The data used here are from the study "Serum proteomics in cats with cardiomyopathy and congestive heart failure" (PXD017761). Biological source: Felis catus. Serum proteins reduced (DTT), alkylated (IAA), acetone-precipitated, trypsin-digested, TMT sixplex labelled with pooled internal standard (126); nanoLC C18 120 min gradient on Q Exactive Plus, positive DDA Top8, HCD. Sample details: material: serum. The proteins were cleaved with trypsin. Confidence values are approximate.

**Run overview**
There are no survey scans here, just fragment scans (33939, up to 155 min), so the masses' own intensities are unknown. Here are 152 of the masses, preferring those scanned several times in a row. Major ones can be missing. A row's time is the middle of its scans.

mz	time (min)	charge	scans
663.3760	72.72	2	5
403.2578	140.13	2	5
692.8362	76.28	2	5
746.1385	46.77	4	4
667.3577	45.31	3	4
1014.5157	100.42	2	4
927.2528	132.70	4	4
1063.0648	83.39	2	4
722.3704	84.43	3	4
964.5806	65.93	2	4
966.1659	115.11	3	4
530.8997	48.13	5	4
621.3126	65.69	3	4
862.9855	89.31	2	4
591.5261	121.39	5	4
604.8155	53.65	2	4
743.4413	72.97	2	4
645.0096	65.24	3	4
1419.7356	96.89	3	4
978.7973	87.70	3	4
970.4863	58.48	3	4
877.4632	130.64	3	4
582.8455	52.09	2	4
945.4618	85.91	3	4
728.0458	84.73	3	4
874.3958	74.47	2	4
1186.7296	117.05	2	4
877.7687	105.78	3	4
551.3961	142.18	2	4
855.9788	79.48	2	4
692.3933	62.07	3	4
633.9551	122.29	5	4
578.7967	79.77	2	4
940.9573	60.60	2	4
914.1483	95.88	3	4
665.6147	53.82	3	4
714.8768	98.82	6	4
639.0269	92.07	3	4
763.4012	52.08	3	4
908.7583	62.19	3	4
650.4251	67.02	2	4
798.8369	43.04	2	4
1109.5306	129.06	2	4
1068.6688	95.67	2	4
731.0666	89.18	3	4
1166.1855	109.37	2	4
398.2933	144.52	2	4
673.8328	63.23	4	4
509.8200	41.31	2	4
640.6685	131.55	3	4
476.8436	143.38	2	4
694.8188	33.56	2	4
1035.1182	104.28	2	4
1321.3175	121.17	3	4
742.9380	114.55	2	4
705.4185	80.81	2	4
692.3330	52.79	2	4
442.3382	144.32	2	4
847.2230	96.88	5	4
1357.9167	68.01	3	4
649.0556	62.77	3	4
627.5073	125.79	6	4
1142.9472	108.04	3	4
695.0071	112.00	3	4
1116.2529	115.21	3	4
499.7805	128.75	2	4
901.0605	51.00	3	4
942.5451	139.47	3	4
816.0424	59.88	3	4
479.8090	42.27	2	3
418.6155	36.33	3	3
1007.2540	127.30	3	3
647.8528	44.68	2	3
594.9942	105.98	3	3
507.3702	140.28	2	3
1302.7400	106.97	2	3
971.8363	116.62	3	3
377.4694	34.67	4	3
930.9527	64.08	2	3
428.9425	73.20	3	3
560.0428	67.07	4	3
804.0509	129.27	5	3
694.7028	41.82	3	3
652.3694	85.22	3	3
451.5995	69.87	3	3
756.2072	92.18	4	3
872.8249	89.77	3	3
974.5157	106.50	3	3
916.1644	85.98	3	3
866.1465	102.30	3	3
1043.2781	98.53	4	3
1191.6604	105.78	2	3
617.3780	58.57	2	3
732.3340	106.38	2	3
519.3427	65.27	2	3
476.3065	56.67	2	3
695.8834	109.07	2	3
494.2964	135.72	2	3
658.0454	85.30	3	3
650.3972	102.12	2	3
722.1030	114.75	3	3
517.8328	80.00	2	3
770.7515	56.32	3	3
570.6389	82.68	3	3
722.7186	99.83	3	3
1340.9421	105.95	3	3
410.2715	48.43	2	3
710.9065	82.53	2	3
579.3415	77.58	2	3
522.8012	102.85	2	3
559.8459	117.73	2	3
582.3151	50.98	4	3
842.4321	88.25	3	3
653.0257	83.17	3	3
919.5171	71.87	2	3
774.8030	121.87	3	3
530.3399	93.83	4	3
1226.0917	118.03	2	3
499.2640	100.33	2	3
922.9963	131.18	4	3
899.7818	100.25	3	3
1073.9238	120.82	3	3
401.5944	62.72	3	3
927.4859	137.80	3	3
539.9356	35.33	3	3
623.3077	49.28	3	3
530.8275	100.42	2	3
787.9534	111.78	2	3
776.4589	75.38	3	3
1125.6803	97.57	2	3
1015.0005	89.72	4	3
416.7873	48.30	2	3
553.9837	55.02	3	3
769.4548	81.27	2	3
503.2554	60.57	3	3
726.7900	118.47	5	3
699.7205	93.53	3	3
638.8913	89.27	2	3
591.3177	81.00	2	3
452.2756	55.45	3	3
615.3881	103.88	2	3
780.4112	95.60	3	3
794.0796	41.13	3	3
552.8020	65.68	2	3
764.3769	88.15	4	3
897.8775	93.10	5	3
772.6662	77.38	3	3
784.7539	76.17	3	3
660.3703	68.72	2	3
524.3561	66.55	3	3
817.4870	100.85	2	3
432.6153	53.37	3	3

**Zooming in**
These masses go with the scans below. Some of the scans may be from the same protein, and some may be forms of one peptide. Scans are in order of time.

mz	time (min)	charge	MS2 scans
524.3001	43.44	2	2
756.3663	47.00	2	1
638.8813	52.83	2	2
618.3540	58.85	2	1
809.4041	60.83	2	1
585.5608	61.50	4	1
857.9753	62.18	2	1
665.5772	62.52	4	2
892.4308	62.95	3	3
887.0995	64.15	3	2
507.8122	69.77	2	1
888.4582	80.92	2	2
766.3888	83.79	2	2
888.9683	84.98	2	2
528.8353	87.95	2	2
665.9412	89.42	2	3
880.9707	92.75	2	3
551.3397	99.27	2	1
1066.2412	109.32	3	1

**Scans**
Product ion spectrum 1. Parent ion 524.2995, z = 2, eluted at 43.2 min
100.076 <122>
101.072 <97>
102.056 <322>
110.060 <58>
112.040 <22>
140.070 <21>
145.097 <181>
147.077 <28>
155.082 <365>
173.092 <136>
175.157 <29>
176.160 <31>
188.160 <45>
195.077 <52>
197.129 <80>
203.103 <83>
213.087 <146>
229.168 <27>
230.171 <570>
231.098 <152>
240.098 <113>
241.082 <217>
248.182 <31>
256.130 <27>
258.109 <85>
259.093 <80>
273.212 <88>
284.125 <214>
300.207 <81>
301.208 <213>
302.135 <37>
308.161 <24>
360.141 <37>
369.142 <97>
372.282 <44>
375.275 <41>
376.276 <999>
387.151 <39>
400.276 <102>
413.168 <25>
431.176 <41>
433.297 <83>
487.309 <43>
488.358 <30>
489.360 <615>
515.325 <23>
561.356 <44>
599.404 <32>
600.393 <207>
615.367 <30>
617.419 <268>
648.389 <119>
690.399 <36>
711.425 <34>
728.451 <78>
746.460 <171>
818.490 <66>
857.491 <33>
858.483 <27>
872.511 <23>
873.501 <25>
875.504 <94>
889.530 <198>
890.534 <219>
Potential peptides:
  ATEEQLK[TMT6plex] - 99%
From: Albumin (ALB, P49064)
Annotated peaks: y1 (376.276) | y2 (489.360) | y3 (617.419) | y4 (746.460) | y5 (875.504) | b2 (173.092) | b3 (302.135) | b4 (431.176) | y3-18 (599.404) | y3-17 (600.393) | y4-18 (728.451) | y5-18 (857.491) | y5-17 (858.483) | b2-18 (155.082) | b3-18 (284.125) | b4-18 (413.168) | a2 (145.097) | int. TE-28 (203.103) | int. TE-18 (213.087) | int. TE (231.098) | int. EQ-18 (240.098) | int. EE-18 (241.082) | int. EQ (258.109) | int. EE (259.093) | int. TEE (360.141) | int. EEQ-18 (369.142) | int. EEQ (387.151) | imm Q (101.072) | imm E (102.056) | whole tag (230.171)

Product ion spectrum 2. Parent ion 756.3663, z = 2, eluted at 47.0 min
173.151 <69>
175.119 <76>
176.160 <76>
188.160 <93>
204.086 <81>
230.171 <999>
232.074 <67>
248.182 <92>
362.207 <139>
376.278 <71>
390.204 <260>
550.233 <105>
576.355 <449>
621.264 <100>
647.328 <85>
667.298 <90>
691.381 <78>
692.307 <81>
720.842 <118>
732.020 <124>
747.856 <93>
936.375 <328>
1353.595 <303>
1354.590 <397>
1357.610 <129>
Potential peptides:
  [TMT6plex]-C[Carbamidomethyl]C[Carbamidomethyl]AAEDK[TMT6plex]EA - 99%
From: Albumin (ALB, P49064)
Annotated peaks: y3 (576.355) | y4 (691.381) | b1 (390.204) | b2 (550.233) | b3 (621.264) | b4 (692.307) | b6 (936.375) | b7^2 (647.328) | a1 (362.207) | p-17^2 (747.856) | whole tag (230.171)

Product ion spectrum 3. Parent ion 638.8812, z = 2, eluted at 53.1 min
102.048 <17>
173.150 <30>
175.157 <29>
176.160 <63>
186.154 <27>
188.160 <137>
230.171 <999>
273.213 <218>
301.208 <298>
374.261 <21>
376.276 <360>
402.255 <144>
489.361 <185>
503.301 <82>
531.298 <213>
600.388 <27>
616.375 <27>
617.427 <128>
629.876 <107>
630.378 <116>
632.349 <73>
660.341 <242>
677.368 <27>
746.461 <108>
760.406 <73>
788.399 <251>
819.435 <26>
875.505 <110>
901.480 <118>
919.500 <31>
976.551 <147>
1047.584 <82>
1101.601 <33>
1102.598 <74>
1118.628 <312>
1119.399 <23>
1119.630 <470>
Relative to scan 1, the neutral mass is about 229.16 Da heavier. The peaks in common include scan 1's y1, y2, y4 and y5. Shifted by that mass: scan 1's b2 to 402.255, b3 to 531.298, b4 to 660.341.
Potential peptides:
  [TMT6plex]-ATEEQLK[TMT6plex] - 99%
From: Albumin (ALB, P49064)
Annotated peaks: y1 (376.276) | y2 (489.361) | y4 (746.461) | y5 (875.505) | y6 (976.551) | b1 (301.208) | b2 (402.255) | b3 (531.298) | b4 (660.341) | b5 (788.399) | b6 (901.480) | y3-17 (600.388) | a1 (273.213) | a2 (374.261) | a3 (503.301) | a4 (632.349) | a5 (760.406) | p-18^2 (629.876) | whole tag (230.171) | p-18^2 13C (630.378)

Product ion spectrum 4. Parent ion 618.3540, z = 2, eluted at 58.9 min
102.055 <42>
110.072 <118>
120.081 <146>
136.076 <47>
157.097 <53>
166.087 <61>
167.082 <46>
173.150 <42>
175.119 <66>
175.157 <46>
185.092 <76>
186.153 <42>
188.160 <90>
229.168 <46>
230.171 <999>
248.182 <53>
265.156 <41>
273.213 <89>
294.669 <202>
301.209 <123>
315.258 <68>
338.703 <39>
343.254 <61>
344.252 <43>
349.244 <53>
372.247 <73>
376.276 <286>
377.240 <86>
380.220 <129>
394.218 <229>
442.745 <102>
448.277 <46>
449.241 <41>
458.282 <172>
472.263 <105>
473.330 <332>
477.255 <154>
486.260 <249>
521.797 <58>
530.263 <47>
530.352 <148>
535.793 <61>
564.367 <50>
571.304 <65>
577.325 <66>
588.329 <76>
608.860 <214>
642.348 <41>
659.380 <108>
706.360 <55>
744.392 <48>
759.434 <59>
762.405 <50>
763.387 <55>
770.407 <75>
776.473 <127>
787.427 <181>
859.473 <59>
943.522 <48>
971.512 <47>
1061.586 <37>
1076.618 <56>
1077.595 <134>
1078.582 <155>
Potential peptides:
  [TMT6plex]-FAEEGPK[TMT6plex] - 99%
From: Albumin (ALB, P49064)
Annotated peaks: y1 (376.276) | y2 (473.330) | y3 (530.352) | y6 (859.473) | b1 (377.240) | b2 (448.277) | b3 (577.325) | b4 (706.360) | b5 (763.387) | a1 (349.244) | imm E (102.055) | imm F (120.081) | whole tag (230.171)

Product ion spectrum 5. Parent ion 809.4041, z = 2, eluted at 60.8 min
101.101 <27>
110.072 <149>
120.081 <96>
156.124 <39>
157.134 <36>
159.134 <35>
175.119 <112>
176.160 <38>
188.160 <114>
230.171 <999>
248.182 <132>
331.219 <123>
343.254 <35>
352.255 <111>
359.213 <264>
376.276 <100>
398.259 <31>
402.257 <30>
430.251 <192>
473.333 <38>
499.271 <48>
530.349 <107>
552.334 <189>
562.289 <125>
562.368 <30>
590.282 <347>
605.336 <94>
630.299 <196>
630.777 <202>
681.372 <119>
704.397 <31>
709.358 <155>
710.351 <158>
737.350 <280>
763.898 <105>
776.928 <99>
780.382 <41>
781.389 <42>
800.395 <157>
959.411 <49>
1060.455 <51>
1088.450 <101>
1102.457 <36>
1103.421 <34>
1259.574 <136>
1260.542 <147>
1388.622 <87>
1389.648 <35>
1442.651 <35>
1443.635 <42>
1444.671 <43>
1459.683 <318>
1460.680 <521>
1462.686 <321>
Against scan 4, this peptide measures about 382.10 Da heavier. Recurring here: scan 4's y1, y2 and y3. Moved by the same mass: that scan's b4 to 1088.450 (b7 here).
Potential peptides:
  [TMT6plex]-EAC[Carbamidomethyl]FAEEGPK[TMT6plex] + a sodium ion in place of a proton (+21.982 Da) (site open) - 90%
From: Albumin (ALB, P49064)
Annotated peaks: y1 (376.276) | y2 (473.333) | y3 (530.349) | y4 (681.372) | y9 (1259.574) | y9^2 (630.299) | b1 (359.213) | b2 (430.251) | b3 (590.282) | b4 (737.350) | b7 (1088.450) | a1 (331.219) | a2 (402.257) | a3 (562.289) | a4 (709.358) | a7 (1060.455) | p-18^2 (800.395) | imm F (120.081) | whole tag (230.171)

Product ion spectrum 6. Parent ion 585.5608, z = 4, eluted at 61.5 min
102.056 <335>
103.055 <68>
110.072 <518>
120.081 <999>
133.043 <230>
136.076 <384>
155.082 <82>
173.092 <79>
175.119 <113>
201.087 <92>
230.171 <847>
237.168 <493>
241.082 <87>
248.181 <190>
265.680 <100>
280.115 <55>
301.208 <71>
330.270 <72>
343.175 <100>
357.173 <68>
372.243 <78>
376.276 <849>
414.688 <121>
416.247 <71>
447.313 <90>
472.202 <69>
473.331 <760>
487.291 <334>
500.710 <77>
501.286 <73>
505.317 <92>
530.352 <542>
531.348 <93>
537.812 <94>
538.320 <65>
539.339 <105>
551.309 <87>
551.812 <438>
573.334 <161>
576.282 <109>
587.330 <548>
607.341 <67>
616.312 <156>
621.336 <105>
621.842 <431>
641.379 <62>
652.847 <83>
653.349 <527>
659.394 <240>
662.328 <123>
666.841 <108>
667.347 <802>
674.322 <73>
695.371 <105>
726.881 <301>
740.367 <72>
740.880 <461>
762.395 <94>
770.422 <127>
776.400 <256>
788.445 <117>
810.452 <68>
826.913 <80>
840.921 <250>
Against scan 4, the neutral mass is about 1103.52 Da heavier. Shared peaks include that scan's y1, y2 and y3.
Potential peptides:
  [TMT6plex]-AAEDK[TMT6plex]EAC[Carbamidomethyl]FAEEGPK[TMT6plex] - 99%
From: Albumin (ALB, P49064)
Annotated peaks: y1 (376.276) | y2 (473.331) | y2^2 (237.168) | y3 (530.352) | y3^2 (265.680) | y4 (659.394) | y5 (788.445) | b1 (301.208) | b2 (372.243) | b3 (501.286) | b4 (616.312) | b5^2 (487.291) | b6^2 (551.812) | b7^2 (587.330) | b8^2 (667.347) | b9^2 (740.880) | b10^2 (776.400) | b11^2 (840.921) | y4-18 (641.379) | y5-18 (770.422) | int. GP (155.082) | int. AE-28 (173.092) | int. AE (201.087) | imm E (102.056) | imm F (120.081) | imm C(cam) (133.043) | whole tag (230.171)

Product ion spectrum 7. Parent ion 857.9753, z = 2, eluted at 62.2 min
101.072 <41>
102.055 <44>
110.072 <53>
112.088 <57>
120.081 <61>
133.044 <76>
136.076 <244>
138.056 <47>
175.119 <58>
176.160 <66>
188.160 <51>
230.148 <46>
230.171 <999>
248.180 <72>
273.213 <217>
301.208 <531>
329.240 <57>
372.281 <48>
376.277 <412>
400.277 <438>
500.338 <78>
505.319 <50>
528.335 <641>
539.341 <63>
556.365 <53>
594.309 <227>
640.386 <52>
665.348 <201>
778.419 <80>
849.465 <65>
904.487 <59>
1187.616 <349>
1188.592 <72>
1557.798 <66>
Potential peptides:
  [TMT6plex]-AVQPGETYTYK[TMT6plex] - 99%
From: F5/8 type C domain-containing protein (F5, A0ABI7W9T0)
Annotated peaks: y1 (376.277) | y2 (539.341) | y3 (640.386) | y8 (1187.616) | y8^2 (594.309) | b1 (301.208) | b2 (400.277) | b3 (528.335) | a1 (273.213) | a2 (372.281) | a3 (500.338) | p-17^2 (849.465) | imm Q (101.072) | imm E (102.055) | imm Y (136.076) | whole tag (230.171)

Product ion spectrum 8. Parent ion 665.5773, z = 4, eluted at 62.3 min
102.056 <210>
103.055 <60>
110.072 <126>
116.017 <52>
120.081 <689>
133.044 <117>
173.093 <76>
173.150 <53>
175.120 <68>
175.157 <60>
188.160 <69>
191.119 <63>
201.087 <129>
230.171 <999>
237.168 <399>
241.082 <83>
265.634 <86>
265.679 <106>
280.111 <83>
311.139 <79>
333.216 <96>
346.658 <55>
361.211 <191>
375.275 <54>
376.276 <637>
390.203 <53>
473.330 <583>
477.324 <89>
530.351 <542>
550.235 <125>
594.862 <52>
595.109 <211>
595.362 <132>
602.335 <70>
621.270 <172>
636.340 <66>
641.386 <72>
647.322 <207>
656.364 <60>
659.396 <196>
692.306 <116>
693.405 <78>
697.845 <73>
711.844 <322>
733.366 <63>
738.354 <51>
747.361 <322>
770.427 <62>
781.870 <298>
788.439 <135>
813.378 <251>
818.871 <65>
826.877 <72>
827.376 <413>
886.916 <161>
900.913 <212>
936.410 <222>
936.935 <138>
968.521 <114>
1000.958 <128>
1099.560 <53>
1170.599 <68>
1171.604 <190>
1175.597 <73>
Against scan 6, the neutral mass is about 320.07 Da heavier. Shared peaks include scan 6's y1, y2, y2^2, y3, y3^2, y4 and y5. Shifted by that mass, divided by the ion's charge: scan 6's b1 to 621.270 (b3 here), b2 to 692.306 (b4 here), b5^2 to 647.322 (b7^2 here), b6^2 to 711.844 (b8^2 here), b7^2 to 747.361 (b9^2 here).
Potential peptides:
  [TMT6plex]-C[Carbamidomethyl]C[Carbamidomethyl]AAEDK[TMT6plex]EAC[Carbamidomethyl]FAEEGPK[TMT6plex] - 99%
From: Albumin (ALB, P49064)
Annotated peaks: y1 (376.276) | y2 (473.330) | y2^2 (237.168) | y3 (530.351) | y3^2 (265.679) | y4 (659.396) | y5 (788.439) | b1 (390.203) | b2 (550.235) | b3 (621.270) | b4 (692.306) | b7^2 (647.322) | b8^2 (711.844) | b9^2 (747.361) | b10^2 (827.376) | b11^2 (900.913) | b13^2 (1000.958) | y4-18 (641.386) | y5-18 (770.427) | b9-18^2 (738.354) | b10-17^2 (818.871) | int. AE-28 (173.093) | int. AE (201.087) | int. EDK[TMT6plex] (602.335) | imm E (102.056) | imm F (120.081) | imm C(cam) (133.044) | whole tag (230.171)

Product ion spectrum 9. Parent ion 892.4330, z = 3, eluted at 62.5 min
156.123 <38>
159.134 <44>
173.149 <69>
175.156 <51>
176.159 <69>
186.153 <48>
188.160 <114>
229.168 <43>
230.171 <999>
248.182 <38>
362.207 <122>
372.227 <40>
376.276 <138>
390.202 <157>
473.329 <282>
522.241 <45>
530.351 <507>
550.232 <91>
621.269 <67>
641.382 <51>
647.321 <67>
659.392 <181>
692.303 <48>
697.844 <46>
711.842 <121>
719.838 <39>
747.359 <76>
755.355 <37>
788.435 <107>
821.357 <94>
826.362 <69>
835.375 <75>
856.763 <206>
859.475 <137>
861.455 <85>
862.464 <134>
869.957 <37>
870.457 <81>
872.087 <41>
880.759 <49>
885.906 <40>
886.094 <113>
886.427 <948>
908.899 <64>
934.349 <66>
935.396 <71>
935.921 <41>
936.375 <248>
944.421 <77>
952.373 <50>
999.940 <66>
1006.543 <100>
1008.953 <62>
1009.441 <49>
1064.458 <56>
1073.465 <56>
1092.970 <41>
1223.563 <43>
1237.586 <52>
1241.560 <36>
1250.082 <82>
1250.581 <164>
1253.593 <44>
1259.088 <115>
Potential peptides: unassigned

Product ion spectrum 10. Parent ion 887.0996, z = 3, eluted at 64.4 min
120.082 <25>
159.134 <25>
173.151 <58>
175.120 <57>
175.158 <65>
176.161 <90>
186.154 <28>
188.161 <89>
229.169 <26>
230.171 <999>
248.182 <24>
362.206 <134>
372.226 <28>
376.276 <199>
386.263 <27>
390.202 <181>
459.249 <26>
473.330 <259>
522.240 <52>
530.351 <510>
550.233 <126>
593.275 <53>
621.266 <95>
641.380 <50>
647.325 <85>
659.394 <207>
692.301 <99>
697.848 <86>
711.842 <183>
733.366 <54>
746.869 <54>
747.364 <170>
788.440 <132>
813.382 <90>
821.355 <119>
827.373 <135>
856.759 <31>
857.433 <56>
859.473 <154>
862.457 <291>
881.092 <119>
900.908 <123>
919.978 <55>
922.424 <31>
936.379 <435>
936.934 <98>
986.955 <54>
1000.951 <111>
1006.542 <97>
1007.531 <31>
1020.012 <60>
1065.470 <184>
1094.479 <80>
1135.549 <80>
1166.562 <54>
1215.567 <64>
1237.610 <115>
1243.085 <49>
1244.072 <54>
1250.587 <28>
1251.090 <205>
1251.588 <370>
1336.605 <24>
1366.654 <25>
Same neutral mass as scan 8, in a different charge state, but 2 min later. The peaks in common include scan 8's b10^2, b11^2, b13^2, y1, y2, y3, y4 and y5.
Potential peptides:
  [TMT6plex]-C[Carbamidomethyl]C[Carbamidomethyl]AAEDK[TMT6plex]EAC[Carbamidomethyl]FAEEGPK[TMT6plex] - 99%
From: Albumin (ALB, P49064)
Annotated peaks: y1 (376.276) | y2 (473.330) | y3 (530.351) | y4 (659.394) | y5 (788.440) | y6 (859.473) | y7 (1006.542) | y8 (1166.562) | y9 (1237.610) | y10 (1366.654) | y11^2 (862.457) | y12^2 (919.978) | y14^2 (1020.012) | y16^2 (1135.549) | b1 (390.202) | b2 (550.233) | b3 (621.266) | b4 (692.301) | b5 (821.355) | b6 (936.379) | b7^2 (647.325) | b8^2 (711.842) | b9^2 (747.364) | b10^2 (827.373) | b11^2 (900.908) | b13^2 (1000.951) | b14^2 (1065.470) | y4-18 (641.380) | a1 (362.206) | a2 (522.240) | a3 (593.275) | p-18^3 (881.092) | imm F (120.082) | whole tag (230.171)

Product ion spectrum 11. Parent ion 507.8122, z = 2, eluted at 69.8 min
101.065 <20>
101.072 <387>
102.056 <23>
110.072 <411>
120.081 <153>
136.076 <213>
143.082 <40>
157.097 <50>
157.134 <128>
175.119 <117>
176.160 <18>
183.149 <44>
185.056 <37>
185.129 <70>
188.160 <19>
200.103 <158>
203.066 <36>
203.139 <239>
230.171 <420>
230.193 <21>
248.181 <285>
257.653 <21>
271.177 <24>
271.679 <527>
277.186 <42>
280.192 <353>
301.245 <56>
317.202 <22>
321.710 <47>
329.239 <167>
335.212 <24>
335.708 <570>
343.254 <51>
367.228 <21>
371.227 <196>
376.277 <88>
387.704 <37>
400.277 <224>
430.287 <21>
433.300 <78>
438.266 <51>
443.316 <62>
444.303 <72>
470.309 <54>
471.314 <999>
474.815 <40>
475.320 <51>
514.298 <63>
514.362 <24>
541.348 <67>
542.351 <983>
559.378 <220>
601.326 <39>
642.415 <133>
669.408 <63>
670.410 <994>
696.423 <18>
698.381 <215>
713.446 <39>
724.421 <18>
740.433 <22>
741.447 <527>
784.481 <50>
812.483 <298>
Potential peptides:
  [TMT6plex]-VAAAQAALA - 99%
From: Albumin (ALB, P49064)
Annotated peaks: y2 (203.139) | b1 (329.239) | b2 (400.277) | b3 (471.314) | b4 (542.351) | b5 (670.410) | b6 (741.447) | b7 (812.483) | y2-18 (185.129) | b6-17 (724.421) | a1 (301.245) | a3 (443.316) | a5 (642.415) | int. AA (143.082) | int. AQ (200.103) | imm Q (101.072) | whole tag (230.171)

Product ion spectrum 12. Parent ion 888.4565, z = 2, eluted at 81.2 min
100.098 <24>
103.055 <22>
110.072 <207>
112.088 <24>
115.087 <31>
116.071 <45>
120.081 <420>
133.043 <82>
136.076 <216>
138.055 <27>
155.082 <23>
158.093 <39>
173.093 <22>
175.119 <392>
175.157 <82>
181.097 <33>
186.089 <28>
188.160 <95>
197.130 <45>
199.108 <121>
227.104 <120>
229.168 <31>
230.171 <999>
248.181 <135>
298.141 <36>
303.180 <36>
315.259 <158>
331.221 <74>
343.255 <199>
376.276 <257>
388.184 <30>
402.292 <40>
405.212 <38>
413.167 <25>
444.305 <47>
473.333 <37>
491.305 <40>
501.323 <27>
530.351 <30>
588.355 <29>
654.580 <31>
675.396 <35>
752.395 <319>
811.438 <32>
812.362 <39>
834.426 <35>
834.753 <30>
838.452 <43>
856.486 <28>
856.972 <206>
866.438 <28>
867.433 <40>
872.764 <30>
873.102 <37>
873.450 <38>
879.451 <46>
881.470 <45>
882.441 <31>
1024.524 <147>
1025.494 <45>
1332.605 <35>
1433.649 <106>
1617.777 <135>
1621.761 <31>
Potential peptides:
  [TMT6plex]-LTGSSYADSFLTER - 99%
From: Inter-alpha-trypsin inhibitor heavy chain 4 (ITIH4, A0ABI7XYL4)
Annotated peaks: y1 (175.119) | y3 (405.212) | y6 (752.395) | y7 (867.433) | y12 (1332.605) | y13 (1433.649) | b1 (343.255) | b2 (444.305) | b3 (501.323) | b4 (588.355) | b5 (675.396) | b6 (838.452) | b8 (1024.524) | y1-17 (158.093) | y3-17 (388.184) | a1 (315.259) | a3 (473.333) | p-18^2 (879.451) | imm R-17 (112.088) | imm F (120.081) | imm Y (136.076) | whole tag (230.171)

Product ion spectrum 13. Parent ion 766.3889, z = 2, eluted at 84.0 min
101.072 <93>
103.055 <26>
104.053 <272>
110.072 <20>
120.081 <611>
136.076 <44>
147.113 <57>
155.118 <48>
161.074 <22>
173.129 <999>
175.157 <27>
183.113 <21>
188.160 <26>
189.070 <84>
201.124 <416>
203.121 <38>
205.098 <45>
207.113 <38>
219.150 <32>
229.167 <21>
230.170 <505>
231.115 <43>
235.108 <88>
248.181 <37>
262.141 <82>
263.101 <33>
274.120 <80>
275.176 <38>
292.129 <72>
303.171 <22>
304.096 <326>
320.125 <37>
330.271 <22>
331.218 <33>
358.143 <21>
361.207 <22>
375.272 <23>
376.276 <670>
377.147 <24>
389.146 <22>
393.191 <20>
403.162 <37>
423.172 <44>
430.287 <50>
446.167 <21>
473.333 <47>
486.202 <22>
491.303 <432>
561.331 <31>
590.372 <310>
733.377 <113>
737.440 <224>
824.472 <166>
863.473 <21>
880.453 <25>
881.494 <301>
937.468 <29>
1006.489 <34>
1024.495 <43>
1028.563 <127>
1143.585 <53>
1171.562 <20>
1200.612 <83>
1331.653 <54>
Potential peptides:
  TVMGDFGSFVDK[TMT6plex] - 99%
From: Albumin (ALB, P49064)
Annotated peaks: y1 (376.276) | y2 (491.303) | y3 (590.372) | y4 (737.440) | y5 (824.472) | y6 (881.494) | y7 (1028.563) | y8 (1143.585) | y9 (1200.612) | y10 (1331.653) | b2 (201.124) | b2-18 (183.113) | b5-18 (486.202) | a2 (173.129) | int. MG-28 (161.074) | int. MG (189.070) | int. VM-28 (203.121) | int. FG (205.098) | int. SF-28 (207.113) | int. VM (231.115) | int. SF (235.108) | int. DF (263.101) | int. FGS-18 (274.120) | int. FGS (292.129) | int. MGD (304.096) | int. GDF (320.125) | int. GDFG (377.147) | int. VMGD (403.162) | imm M (104.053) | imm F (120.081) | whole tag (230.170)

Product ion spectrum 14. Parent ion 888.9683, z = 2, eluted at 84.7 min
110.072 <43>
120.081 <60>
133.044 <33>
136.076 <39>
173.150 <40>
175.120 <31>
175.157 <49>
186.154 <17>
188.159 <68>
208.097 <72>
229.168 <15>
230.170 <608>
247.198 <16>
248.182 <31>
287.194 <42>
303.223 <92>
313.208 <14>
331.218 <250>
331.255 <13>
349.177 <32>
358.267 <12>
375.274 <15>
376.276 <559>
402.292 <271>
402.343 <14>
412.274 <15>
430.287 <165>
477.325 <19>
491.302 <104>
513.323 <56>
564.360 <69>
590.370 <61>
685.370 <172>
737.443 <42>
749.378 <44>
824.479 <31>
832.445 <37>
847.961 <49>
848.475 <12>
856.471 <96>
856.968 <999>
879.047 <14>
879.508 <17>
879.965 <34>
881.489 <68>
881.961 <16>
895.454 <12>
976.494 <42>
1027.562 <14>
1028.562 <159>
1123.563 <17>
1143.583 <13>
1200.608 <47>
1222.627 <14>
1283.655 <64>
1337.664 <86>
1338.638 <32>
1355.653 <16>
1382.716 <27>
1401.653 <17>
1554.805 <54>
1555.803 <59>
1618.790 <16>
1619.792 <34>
Compared with scan 13, the neutral mass is about 245.16 Da heavier. The peaks in common include scan 13's y2, y3, y4, y5, y6, y7, y8 and y9.
Potential peptides:
  [TMT6plex]-TVM[Oxidation]GDFGSFVDK[TMT6plex] - 99%
From: Albumin (ALB, P49064)
Annotated peaks: y1 (376.276) | y2 (491.302) | y3 (590.370) | y4 (737.443) | y5 (824.479) | y6 (881.489) | y7 (1028.562) | y8 (1143.583) | y9 (1200.608) | b1 (331.218) | b2 (430.287) | b5 (749.378) | b11 (1401.653) | y1-18 (358.267) | y10-64 (1283.655) | y11-64 (1382.716) | b2-18 (412.274) | b3-64 (513.323) | b5-64 (685.370) | b6-64 (832.445) | b8-64 (976.494) | b9-64 (1123.563) | b10-64 (1222.627) | b11-64 (1337.664) | a1 (303.223) | a2 (402.292) | p-64^2 (856.968) | p-18^2 (879.965) | imm F (120.081) | whole tag (230.170)

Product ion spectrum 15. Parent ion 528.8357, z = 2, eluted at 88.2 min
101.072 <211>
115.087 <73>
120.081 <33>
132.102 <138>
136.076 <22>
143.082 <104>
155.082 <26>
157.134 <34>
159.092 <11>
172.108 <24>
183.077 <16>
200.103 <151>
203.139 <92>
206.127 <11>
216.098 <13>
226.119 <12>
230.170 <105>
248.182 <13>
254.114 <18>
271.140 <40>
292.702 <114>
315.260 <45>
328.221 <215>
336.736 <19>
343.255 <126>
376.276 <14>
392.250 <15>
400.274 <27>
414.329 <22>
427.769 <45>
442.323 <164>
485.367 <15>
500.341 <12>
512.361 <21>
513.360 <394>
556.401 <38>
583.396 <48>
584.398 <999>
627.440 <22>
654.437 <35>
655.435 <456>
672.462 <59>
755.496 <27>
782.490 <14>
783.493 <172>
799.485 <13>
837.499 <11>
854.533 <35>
Potential peptides:
  [TMT6plex]-LVAAAQAAL - 99%
From: Albumin (ALB, P49064)
Annotated peaks: y1 (132.102) | y2 (203.139) | b1 (343.255) | b2 (442.323) | b3 (513.360) | b4 (584.398) | b5 (655.435) | b6 (783.493) | b7 (854.533) | b7-17 (837.499) | a1 (315.260) | a2 (414.329) | a3 (485.367) | a4 (556.401) | a5 (627.440) | a6 (755.496) | int. AA-28 (115.087) | int. AA (143.082) | int. AQ-28 (172.108) | int. AQ (200.103) | int. AAQ (271.140) | imm Q (101.072) | whole tag (230.170)

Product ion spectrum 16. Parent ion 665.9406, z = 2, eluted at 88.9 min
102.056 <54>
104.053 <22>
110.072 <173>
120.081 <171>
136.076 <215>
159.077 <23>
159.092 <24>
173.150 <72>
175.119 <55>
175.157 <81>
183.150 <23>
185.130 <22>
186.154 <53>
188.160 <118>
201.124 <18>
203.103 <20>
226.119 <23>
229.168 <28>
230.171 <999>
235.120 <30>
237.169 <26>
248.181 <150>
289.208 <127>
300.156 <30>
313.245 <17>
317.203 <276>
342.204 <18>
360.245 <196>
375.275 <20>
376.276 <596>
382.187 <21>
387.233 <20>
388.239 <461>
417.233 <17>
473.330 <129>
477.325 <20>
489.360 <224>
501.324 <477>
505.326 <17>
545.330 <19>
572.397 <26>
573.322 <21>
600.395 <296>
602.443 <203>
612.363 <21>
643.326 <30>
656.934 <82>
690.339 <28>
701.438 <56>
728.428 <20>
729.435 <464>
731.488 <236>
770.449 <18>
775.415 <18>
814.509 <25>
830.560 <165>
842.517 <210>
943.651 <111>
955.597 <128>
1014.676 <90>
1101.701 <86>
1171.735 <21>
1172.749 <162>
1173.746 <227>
Potential peptides:
  [TMT6plex]-SALVELLK[TMT6plex] - 99%
From: Albumin (ALB, P49064)
Annotated peaks: y1 (376.276) | y2 (489.360) | y3 (602.443) | y4 (731.488) | y5 (830.560) | y7 (1014.676) | b1 (317.203) | b2 (388.239) | b3 (501.324) | b4 (600.395) | b5 (729.435) | b6 (842.517) | b7 (955.597) | a1 (289.208) | a2 (360.245) | a3 (473.330) | a4 (572.397) | a5 (701.438) | p-18^2 (656.934) | int. AL (185.130) | int. LVE (342.204) | imm E (102.056) | whole tag (230.171)

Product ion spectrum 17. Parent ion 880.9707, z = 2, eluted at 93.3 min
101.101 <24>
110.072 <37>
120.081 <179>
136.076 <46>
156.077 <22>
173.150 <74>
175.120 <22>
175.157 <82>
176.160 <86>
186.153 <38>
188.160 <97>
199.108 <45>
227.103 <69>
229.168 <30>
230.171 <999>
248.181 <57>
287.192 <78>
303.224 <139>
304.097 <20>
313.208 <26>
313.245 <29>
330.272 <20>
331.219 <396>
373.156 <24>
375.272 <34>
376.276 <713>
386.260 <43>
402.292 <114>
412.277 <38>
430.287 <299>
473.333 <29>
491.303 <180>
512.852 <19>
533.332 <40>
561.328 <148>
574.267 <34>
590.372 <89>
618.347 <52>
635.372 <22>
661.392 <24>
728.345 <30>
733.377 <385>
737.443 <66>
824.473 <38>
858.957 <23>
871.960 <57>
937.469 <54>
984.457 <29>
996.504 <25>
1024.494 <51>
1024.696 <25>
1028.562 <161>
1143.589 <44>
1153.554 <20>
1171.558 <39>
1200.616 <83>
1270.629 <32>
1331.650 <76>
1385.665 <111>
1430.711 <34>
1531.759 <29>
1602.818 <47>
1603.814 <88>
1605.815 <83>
Against scan 13, the neutral mass is about 229.16 Da heavier. Recurring here: that scan's y2, y3, y4, y5, y7, y8, y9 and y10. Shifted by that mass: scan 13's b2 to 430.287.
Potential peptides:
  [TMT6plex]-TVMGDFGSFVDK[TMT6plex] - 99%
From: Albumin (ALB, P49064)
Annotated peaks: y1 (376.276) | y2 (491.303) | y3 (590.372) | y4 (737.443) | y5 (824.473) | y7 (1028.562) | y8 (1143.589) | y9 (1200.616) | y10 (1331.650) | y11 (1430.711) | b1 (331.219) | b2 (430.287) | b3 (561.328) | b4 (618.347) | b5 (733.377) | b7 (937.469) | b8 (1024.494) | b9 (1171.558) | b10 (1270.629) | b11 (1385.665) | b2-18 (412.277) | b9-18 (1153.554) | a1 (303.224) | a2 (402.292) | a3 (533.332) | a8 (996.504) | p-18^2 (871.960) | int. MGD (304.097) | imm F (120.081) | whole tag (230.171)

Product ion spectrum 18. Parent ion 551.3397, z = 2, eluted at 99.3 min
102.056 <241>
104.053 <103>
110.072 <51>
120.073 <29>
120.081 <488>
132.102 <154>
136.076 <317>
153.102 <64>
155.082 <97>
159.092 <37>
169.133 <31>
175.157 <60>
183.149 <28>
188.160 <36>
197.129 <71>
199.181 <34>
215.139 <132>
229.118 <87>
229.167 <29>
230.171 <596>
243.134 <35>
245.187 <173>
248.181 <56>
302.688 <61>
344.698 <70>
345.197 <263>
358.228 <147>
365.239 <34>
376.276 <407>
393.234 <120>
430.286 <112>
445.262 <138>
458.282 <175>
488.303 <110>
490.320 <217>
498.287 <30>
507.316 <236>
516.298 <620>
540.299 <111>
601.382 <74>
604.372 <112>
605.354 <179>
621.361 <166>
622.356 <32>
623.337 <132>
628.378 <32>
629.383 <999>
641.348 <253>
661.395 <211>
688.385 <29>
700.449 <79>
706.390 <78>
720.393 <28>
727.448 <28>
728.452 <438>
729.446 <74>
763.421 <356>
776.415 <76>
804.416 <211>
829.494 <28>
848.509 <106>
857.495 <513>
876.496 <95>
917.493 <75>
Potential peptides:
  [TMT6plex]-QSALVELL - 99%
From: Albumin (ALB, P49064)
Annotated peaks: y1 (132.102) | y2 (245.187) | b1 (358.228) | b2 (445.262) | b3 (516.298) | b4 (629.383) | b5 (728.452) | b6 (857.495) | b3-18 (498.287) | a3 (488.303) | a6 (829.494) | imm E (102.056) | whole tag (230.171)

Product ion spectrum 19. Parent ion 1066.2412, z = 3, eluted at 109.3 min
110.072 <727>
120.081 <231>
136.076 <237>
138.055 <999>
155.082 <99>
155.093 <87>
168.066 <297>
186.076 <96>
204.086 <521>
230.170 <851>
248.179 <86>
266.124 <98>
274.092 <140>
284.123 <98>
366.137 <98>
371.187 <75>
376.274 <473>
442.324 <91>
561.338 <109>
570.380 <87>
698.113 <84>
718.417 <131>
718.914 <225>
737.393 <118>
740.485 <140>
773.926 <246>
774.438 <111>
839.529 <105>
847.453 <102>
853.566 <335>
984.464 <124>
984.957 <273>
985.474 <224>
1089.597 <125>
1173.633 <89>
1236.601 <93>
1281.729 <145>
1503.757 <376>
Potential peptides:
  [TMT6plex]-LVQLGLPAMEHQFPLGPVTSDTQGLYR - 40%
Annotated peaks: y6 (737.393) | y11 (1236.601) | y14 (1503.757) | b2 (442.324) | b3 (570.380) | b5 (740.485) | b6 (853.566) | b10 (1281.729) | b12^2 (773.926) | b13^2 (847.453) | imm H (110.072) | imm F (120.081) | imm Y (136.076) | whole tag (230.170)

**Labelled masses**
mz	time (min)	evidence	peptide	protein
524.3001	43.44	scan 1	ATEEQLK[TMT6plex]	ALB
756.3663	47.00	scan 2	[TMT6plex]-C[Carbamidomethyl]C[Carbamidomethyl]AAEDK[TMT6plex]EA	ALB
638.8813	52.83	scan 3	[TMT6plex]-ATEEQLK[TMT6plex]	ALB
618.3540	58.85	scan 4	[TMT6plex]-FAEEGPK[TMT6plex]	ALB
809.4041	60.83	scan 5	[TMT6plex]-EAC[Carbamidomethyl]FAEEGPK[TMT6plex] plus a sodium ion in place of a proton (+21.982 Da), site not determined	ALB
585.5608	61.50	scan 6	[TMT6plex]-AAEDK[TMT6plex]EAC[Carbamidomethyl]FAEEGPK[TMT6plex]	ALB
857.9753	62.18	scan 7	[TMT6plex]-AVQPGETYTYK[TMT6plex]	F5/8 type C domain-containing protein (A0ABI7W9T0)
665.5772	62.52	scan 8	[TMT6plex]-C[Carbamidomethyl]C[Carbamidomethyl]AAEDK[TMT6plex]EAC[Carbamidomethyl]FAEEGPK[TMT6plex]	ALB
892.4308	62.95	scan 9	unknown	-
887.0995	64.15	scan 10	[TMT6plex]-C[Carbamidomethyl]C[Carbamidomethyl]AAEDK[TMT6plex]EAC[Carbamidomethyl]FAEEGPK[TMT6plex]	ALB
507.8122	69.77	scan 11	[TMT6plex]-VAAAQAALA	ALB
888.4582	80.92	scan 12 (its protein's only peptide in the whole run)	[TMT6plex]-LTGSSYADSFLTER	ITIH4 (rests on one peptide)
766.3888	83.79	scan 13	TVMGDFGSFVDK[TMT6plex]	ALB
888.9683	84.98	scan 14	[TMT6plex]-TVM[Oxidation]GDFGSFVDK[TMT6plex]	ALB
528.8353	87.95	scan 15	[TMT6plex]-LVAAAQAAL	ALB
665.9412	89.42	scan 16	[TMT6plex]-SALVELLK[TMT6plex]	ALB
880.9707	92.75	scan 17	[TMT6plex]-TVMGDFGSFVDK[TMT6plex]	ALB
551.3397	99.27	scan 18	[TMT6plex]-QSALVELL	ALB
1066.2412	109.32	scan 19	[TMT6plex]-LVQLGLPAMEHQFPLGPVTSDTQGLYR (only a guess)	-

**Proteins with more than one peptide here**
- Scans 1, 2, 3, 4, 5, 6, 8, 10, 11, 13, 14, 15, 16, 17 and 18: 11 peptides of Albumin (ALB, P49064). These scans cover residues 550-558 and 563-608 of its 608 residues.